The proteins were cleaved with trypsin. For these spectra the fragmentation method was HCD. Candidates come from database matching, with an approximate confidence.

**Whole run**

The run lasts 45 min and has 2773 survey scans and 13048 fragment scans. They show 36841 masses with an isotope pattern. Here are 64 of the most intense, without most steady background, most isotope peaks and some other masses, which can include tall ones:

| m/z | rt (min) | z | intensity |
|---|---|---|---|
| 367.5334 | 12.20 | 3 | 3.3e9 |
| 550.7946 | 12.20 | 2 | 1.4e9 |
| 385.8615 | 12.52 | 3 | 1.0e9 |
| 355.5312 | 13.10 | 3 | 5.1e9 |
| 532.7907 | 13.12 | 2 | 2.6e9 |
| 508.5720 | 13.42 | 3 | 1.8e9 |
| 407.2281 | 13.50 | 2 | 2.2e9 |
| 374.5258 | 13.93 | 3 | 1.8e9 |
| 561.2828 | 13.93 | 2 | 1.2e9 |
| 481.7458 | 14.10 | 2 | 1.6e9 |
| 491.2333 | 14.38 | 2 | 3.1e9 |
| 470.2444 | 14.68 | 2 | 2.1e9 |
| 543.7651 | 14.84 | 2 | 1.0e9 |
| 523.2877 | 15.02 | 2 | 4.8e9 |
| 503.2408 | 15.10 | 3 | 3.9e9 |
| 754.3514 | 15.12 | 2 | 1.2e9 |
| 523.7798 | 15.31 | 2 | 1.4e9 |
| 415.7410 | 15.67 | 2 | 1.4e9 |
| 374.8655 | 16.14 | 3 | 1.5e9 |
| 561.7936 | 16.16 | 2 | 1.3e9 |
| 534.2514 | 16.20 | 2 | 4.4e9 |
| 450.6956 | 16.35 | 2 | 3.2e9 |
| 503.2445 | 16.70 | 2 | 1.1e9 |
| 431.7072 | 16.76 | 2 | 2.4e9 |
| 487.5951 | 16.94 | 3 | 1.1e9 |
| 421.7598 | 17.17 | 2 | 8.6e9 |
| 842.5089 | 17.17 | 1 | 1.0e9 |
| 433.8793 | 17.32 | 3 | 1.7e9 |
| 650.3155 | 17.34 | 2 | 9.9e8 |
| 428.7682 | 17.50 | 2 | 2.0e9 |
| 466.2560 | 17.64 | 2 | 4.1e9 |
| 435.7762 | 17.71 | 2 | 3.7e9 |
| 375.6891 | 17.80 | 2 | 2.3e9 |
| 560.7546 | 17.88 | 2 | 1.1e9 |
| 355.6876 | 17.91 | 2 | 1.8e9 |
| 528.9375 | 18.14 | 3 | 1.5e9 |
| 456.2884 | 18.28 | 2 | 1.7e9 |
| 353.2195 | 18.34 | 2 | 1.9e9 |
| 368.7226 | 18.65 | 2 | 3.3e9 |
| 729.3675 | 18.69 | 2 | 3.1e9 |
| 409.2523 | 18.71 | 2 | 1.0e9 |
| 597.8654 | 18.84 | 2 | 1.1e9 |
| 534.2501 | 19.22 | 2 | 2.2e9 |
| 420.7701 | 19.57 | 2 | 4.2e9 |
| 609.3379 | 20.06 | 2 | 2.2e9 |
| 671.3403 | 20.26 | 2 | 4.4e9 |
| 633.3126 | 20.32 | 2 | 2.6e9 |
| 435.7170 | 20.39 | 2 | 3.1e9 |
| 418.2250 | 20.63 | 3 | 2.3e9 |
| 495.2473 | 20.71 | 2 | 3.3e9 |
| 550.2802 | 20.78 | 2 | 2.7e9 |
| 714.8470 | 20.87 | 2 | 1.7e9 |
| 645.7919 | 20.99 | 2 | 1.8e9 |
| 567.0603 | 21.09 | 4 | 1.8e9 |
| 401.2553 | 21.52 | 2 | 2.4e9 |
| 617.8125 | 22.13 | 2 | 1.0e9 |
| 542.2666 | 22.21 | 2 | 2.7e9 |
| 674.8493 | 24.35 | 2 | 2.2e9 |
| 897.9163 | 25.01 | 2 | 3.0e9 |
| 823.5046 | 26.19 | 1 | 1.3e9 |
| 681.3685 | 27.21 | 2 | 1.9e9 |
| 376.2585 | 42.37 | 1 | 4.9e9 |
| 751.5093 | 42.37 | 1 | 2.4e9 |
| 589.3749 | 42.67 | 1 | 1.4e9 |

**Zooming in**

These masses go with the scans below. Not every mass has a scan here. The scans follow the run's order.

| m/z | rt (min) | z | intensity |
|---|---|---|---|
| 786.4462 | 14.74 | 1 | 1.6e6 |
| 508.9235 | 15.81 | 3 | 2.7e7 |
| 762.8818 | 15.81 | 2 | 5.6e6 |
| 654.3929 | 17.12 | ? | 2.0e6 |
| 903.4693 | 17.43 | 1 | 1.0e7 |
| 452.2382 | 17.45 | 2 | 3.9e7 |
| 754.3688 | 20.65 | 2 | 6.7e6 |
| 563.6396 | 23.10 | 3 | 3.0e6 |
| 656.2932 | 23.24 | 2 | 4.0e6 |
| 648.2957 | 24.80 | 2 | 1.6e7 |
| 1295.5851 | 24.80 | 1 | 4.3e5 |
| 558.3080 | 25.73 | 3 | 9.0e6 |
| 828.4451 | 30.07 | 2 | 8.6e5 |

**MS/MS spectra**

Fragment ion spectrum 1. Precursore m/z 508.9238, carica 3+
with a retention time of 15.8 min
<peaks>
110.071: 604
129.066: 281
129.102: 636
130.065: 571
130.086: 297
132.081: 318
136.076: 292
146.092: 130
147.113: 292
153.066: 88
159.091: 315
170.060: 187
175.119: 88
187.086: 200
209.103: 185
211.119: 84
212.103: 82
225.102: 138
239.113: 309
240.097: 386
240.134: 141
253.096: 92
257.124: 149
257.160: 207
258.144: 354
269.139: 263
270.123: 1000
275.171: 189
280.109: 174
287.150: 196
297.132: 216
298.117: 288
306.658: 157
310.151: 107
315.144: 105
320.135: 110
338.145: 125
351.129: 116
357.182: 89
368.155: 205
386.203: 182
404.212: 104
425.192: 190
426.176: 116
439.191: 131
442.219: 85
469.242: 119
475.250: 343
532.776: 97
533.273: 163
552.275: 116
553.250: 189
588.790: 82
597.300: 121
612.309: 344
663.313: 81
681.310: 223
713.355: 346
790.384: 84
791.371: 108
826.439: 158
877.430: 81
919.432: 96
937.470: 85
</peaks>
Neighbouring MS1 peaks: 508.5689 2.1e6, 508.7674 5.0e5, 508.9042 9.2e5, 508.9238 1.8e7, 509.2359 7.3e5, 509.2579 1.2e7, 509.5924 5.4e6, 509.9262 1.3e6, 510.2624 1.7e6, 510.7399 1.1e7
Best hit: QWQQQLTHAEQK (prob. 0.99)
Peak labels:
ion	m/z
y1-H2O	129.102
imm H	110.071
y2-NH3	258.144
y6	713.355
y5	612.309
y4	475.250
imm W	159.091
int. TH	239.113
y1-NH3	130.086
y1	147.113
b2-NH3	298.117
b5-H2O	681.310
b2-H2O	297.132
y2-H2O	257.160
a2	287.150
b3-H2O	425.192
y2	275.171
b4-H2O	553.250
int. HA	209.103
y3-H2O	386.203
y9-NH3^2	533.273
y7	826.439
y5^2	306.658
int. QQ	257.124
int. THAE	439.191
int. HAE	338.145
y10-NH3^2	597.300
y8-NH3^2	469.242
b9-H2O^2	552.275
b3-NH3	426.176
int. HAE-H2O	320.135
int. THA	310.151
b2	315.144
y3	404.212
y9-H2O^2	532.776
y6^2	357.182
y8-NH3	937.470
int. TH-CO	211.119

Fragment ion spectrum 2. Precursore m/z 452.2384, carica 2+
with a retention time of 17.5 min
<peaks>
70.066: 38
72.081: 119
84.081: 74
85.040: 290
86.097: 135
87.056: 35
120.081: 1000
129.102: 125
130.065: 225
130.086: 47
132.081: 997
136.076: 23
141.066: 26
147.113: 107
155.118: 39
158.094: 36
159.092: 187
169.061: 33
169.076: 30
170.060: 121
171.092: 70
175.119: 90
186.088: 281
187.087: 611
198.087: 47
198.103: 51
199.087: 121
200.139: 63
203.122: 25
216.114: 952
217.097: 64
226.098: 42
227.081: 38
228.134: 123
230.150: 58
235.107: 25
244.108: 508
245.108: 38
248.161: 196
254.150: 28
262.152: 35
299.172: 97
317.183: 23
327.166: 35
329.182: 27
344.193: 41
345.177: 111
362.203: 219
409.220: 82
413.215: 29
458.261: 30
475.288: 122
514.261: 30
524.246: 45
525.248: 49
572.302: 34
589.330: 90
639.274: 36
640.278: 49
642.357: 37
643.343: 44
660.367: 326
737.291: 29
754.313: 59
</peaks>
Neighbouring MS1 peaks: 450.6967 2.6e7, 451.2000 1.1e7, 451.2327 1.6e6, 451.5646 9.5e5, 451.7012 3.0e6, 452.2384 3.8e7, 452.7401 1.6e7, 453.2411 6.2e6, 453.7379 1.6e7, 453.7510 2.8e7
Best hit: GWANLNTK (prob. 0.99)
Peak labels:
ion	m/z
a2	216.114
b2	244.108
y6	660.367
y3	362.203
y2	248.161
imm W	159.092
imm L/I	86.097
y1-H2O	129.102
y4	475.288
y3-NH3	345.177
y1	147.113
int. ANL	299.172
y5	589.330
imm K-NH3	84.081
y2-H2O	230.150
b5-NH3	525.248
y1-NH3	130.086
y6-NH3	643.343
b2-H2O	226.098
y3-H2O	344.193
y6-H2O	642.357
imm N	87.056
y5-NH3	572.302
y4-NH3	458.261
int. ANLN	413.215
int. LNT	329.182

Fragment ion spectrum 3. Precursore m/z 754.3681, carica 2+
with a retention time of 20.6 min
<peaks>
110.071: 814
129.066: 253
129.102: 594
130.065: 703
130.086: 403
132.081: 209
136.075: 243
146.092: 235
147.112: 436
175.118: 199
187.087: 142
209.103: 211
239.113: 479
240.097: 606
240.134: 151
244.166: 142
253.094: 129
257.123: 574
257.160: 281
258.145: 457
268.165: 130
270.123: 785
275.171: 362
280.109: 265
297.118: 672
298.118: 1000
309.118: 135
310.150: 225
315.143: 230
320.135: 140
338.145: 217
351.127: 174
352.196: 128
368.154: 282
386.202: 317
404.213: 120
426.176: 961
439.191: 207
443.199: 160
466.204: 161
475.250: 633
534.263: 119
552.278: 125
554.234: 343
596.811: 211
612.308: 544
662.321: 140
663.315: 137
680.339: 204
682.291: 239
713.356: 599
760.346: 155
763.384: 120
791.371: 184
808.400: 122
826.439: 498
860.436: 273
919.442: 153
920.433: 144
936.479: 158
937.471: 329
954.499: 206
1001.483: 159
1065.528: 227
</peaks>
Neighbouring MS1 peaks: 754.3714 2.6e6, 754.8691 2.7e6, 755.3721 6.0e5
Compared with scan 1, this peptide measures about 17.03 Da lighter. Recurring here: that scan's y1, y2, y3, y4, y5, y6 and y7. Shifted by that mass: that scan's b2 to 298.118.
Best hit: [Gln->pyro-Glu]-QWQQQLTHAEQK (prob. 0.99)
Peak labels:
ion	m/z
b2	298.118
b3	426.176
imm H	110.071
a2	270.123
y4	475.250
y6	713.356
y1-H2O	129.102
int. QQ	257.123
y5	612.308
y7	826.439
int. TH	239.113
y2-NH3	258.145
y1	147.112
y1-NH3	130.086
y2	275.171
b4	554.234
y8-NH3	937.471
y3-H2O	386.202
y2-H2O	257.160
b2-H2O	280.109
b5	682.291
int. WQ	315.143
y9-NH3	1065.528
int. THA	310.150
int. HAE	338.145
y10-H2O^2	596.811
int. HA	209.103
int. THAE	439.191
y8	954.499
int. HAEQ	466.204
int. WQQ	443.199
y8-H2O	936.479
int. HAE-H2O	320.135
int. LTH	352.196
y3	404.213

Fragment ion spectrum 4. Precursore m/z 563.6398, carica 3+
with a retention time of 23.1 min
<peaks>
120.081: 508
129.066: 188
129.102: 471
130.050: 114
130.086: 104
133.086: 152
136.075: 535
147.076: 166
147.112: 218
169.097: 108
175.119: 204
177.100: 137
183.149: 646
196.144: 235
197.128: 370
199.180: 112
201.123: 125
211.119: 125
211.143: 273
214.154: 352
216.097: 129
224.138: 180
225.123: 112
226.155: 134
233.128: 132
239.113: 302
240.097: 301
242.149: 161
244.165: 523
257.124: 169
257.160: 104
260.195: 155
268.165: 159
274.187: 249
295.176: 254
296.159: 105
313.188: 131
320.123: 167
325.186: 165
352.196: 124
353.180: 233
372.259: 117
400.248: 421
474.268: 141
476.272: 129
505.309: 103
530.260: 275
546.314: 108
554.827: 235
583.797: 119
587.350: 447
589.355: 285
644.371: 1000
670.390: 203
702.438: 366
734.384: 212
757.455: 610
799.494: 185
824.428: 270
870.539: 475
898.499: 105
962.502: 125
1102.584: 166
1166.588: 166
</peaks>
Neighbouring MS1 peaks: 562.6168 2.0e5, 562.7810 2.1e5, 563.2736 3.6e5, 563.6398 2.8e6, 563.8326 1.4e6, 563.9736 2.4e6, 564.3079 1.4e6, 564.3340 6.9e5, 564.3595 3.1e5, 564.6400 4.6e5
Best hit: QLAPLGFDLM[Oxidation]SQKPK (prob. 0.99)
Peak labels:
ion	m/z
y2	244.165
imm F	120.081
y1-H2O	129.102
y5	587.350
a2	214.154
int. PLGFD	530.260
b8-H2O	824.428
b3-H2O	295.176
y1	147.112
y6	734.384
y6-CH4SO	670.390
b2-H2O	224.138
int. GFD	320.123
y10-CH4SO	1102.584
y10	1166.588
b2	242.149
int. PLG	268.165
y2-H2O	226.155
b3	313.188
y8	962.502
y10^2	583.797
y3	372.259
b2-NH3	225.123
y8-CH4SO	898.499
b3-NH3	296.159
y1-NH3	130.086
b5-H2O	505.309
Another precursor seems to contribute: QQIIGLAEVR, charge 2, m/z 563.83; its peaks: y1 175.119, b2 257.124, y2 274.187, y4 474.268, y6 644.371, y7 757.455, y8 870.539

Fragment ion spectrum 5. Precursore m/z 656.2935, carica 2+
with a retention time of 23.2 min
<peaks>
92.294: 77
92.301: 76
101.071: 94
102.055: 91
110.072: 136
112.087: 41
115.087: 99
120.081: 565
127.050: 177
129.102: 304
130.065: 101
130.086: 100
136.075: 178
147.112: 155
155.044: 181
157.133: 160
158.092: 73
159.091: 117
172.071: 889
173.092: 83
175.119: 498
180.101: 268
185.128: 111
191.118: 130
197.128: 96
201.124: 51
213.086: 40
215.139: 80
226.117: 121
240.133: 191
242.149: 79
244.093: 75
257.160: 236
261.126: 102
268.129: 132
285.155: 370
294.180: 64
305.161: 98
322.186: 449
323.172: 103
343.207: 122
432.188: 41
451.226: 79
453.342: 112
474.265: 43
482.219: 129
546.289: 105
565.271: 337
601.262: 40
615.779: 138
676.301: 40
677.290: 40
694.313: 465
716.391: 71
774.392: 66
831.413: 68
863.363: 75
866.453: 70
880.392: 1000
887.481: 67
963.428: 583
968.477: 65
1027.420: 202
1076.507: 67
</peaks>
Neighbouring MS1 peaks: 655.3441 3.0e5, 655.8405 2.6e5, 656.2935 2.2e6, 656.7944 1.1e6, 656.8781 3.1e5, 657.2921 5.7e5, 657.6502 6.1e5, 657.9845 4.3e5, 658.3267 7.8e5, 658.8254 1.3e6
Best hit: GNIM[Oxidation]WENEFR (prob. 0.99)
Peak labels:
ion	m/z
y6	880.392
b2	172.071
y7-CH4SO	963.428
imm F	120.081
y1	175.119
y5	694.313
y2	322.186
b3	285.155
y4	565.271
a3	257.160
y7	1027.420
b2-NH3	155.044
b3-NH3	268.129
imm W	159.091
int. IM[Oxidation]	261.126
y2-NH3	305.161
imm E	102.055
y3	451.226
int. EN	244.093
y6-NH3	863.363
y1-NH3	158.092
y8-CH4SO	1076.507
b4	432.188
imm R-NH3	112.087
y5-NH3	677.290
y5-H2O	676.301

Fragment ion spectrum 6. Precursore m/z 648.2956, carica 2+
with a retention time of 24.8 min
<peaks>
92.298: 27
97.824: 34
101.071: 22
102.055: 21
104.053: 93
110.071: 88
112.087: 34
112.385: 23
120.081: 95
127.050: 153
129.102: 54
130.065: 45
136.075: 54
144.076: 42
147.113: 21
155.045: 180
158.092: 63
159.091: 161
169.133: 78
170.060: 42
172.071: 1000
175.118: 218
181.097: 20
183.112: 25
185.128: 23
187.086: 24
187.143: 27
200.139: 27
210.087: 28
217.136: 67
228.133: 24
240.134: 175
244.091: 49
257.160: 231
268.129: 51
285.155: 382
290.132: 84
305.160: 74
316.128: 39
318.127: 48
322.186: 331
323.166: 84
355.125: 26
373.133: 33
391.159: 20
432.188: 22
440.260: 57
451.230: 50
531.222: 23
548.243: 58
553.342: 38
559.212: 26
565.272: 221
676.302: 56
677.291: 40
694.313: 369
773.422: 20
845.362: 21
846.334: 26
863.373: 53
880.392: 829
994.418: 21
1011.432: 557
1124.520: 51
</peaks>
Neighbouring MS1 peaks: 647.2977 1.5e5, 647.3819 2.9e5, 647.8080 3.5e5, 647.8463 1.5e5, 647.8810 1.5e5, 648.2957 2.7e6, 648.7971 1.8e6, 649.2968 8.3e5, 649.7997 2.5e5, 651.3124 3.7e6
Compared with scan 5, this peptide measures about 16.00 Da lighter. The peaks in common include scan 5's b2, b3, y1, y2, y3, y4, y5 and y6. Moved by the same mass: scan 5's y7 to 1011.432.
Best hit: GNIMWENEFR (prob. 0.99)
Peak labels:
ion	m/z
b2	172.071
y6	880.392
y7	1011.432
b3	285.155
y5	694.313
y2	322.186
a3	257.160
y4	565.272
y1	175.118
b2-NH3	155.045
imm W	159.091
imm F	120.081
imm M	104.053
int. MW-CO	290.132
y2-NH3	305.160
y1-NH3	158.092
y4-NH3	548.243
y5-H2O	676.302
y6-NH3	863.373
y8	1124.520
b3-NH3	268.129
y3	451.230
int. EN	244.091
int. MW	318.127
a2	144.076
y5-NH3	677.291
int. WE	316.128
imm R-NH3	112.087
int. ENE	373.133
int. NI-CO	200.139
int. ENE-H2O	355.125
int. WENE	559.212
int. NI	228.133
y6-NH3^2	432.188
imm E	102.055
b7	845.362
int. NEF	391.159

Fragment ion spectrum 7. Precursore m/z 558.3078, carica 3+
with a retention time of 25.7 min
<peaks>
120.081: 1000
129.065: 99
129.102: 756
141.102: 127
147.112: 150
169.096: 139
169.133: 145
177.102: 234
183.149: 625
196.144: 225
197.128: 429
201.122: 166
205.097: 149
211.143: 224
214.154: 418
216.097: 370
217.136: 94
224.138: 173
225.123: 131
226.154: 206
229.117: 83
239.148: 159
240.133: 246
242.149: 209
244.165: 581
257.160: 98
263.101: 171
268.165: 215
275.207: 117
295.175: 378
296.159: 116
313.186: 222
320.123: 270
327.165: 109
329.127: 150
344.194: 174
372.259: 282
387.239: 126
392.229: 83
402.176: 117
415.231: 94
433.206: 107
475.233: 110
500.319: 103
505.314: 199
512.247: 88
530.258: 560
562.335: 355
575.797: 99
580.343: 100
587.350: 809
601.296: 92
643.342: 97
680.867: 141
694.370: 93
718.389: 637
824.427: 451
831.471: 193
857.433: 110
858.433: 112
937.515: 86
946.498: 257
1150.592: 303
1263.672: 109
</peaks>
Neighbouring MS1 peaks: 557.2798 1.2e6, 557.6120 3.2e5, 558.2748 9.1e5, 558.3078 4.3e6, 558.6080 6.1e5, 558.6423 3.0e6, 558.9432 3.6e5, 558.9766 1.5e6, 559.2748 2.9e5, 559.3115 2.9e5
Relative to scan 4, the neutral mass is about 16.00 Da lighter. Shared peaks include scan 4's b2, b3, y1, y2, y3 and y5. Shifted by that mass, divided by the ion's charge: that scan's y6 to 718.389, y8 to 946.498, y10 to 1150.592, y10^2 to 575.797.
Best hit: QLAPLGFDLMSQKPK (prob. 0.99)
Peak labels:
ion	m/z
imm F	120.081
y5	587.350
y1-H2O	129.102
y6	718.389
int. PL-CO	183.149
y2	244.165
int. PLGFD	530.258
b8-H2O	824.427
a2	214.154
b3-H2O	295.175
int. SQ	216.097
b6-H2O	562.335
y10	1150.592
y3	372.259
int. GFD	320.123
y8	946.498
int. GF-CO	177.102
int. PL	211.143
b3	313.186
int. PLG	268.165
b2	242.149
y2-H2O	226.154
b5-H2O	505.314
y7	831.471
int. SQK	344.194
b2-H2O	224.138
int. FD	263.101
int. DL-CO	201.122
y1	147.112
int. GF	205.097
y12^2	680.867
int. AP	169.096
b2-NH3	225.123
int. AP-CO	141.102
b3-NH3	296.159
int. MSQK	475.233
y11	1263.672
int. LGFD	433.206
y4	500.319
b6	580.343
y10^2	575.797
int. QK	257.160
int. PLGFDL	643.342
int. PLGF	415.231
b9-H2O	937.515
int. DL	229.117
b4-H2O	392.229

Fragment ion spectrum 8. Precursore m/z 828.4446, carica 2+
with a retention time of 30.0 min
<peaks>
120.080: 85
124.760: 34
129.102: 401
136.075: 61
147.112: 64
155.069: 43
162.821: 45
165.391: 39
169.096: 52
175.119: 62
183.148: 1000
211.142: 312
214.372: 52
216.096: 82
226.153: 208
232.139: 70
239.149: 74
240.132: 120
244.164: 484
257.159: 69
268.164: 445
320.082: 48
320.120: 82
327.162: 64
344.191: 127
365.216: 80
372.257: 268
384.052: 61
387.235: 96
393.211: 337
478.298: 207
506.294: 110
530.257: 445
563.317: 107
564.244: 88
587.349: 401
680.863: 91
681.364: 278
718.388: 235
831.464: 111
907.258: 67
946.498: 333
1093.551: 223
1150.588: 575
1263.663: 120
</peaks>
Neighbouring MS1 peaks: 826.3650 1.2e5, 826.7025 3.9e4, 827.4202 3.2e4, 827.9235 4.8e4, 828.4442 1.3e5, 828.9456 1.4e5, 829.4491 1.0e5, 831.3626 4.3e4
Relative to scan 7, the neutral mass is about 17.03 Da lighter. Recurring here: scan 7's y3, y5, y6, y7, y8, y10, y11 and y12^2. Moved by the same mass: that scan's b6 to 563.317.
Best hit: [Gln->pyro-Glu]-QLAPLGFDLMSQKPK (prob. 0.99)
Peak labels:
ion	m/z
int. PL-CO	183.148
y10	1150.588
y2	244.164
a3	268.164
int. PLGFD	530.257
y5	587.349
y1-H2O	129.102
b4	393.211
y8	946.498
int. PL	211.142
y3	372.257
y6	718.388
y9	1093.551
y2-H2O	226.153
a5	478.298
int. SQK	344.191
y11	1263.663
y7	831.464
b5	506.294
b6	563.317
y12^2	680.863
imm F	120.080
int. SQ	216.096
int. GFD	320.120
a4	365.216
int. QK	257.159
y1	147.112
int. AP	169.096

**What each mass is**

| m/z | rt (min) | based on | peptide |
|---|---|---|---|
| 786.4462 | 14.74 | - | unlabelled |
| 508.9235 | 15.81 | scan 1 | QWQQQLTHAEQK |
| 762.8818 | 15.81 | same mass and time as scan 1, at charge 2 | QWQQQLTHAEQK |
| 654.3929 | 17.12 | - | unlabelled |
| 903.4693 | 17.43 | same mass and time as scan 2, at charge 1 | GWANLNTK |
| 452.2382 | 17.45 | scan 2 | GWANLNTK |
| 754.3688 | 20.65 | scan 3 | [Gln->pyro-Glu]-QWQQQLTHAEQK |
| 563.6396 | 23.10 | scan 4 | QLAPLGFDLM[Oxidation]SQKPK |
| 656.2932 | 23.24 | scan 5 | GNIM[Oxidation]WENEFR |
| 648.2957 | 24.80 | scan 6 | GNIMWENEFR |
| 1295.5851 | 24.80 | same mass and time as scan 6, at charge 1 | GNIMWENEFR |
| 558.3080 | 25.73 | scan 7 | QLAPLGFDLMSQKPK |
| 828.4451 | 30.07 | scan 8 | [Gln->pyro-Glu]-QLAPLGFDLMSQKPK |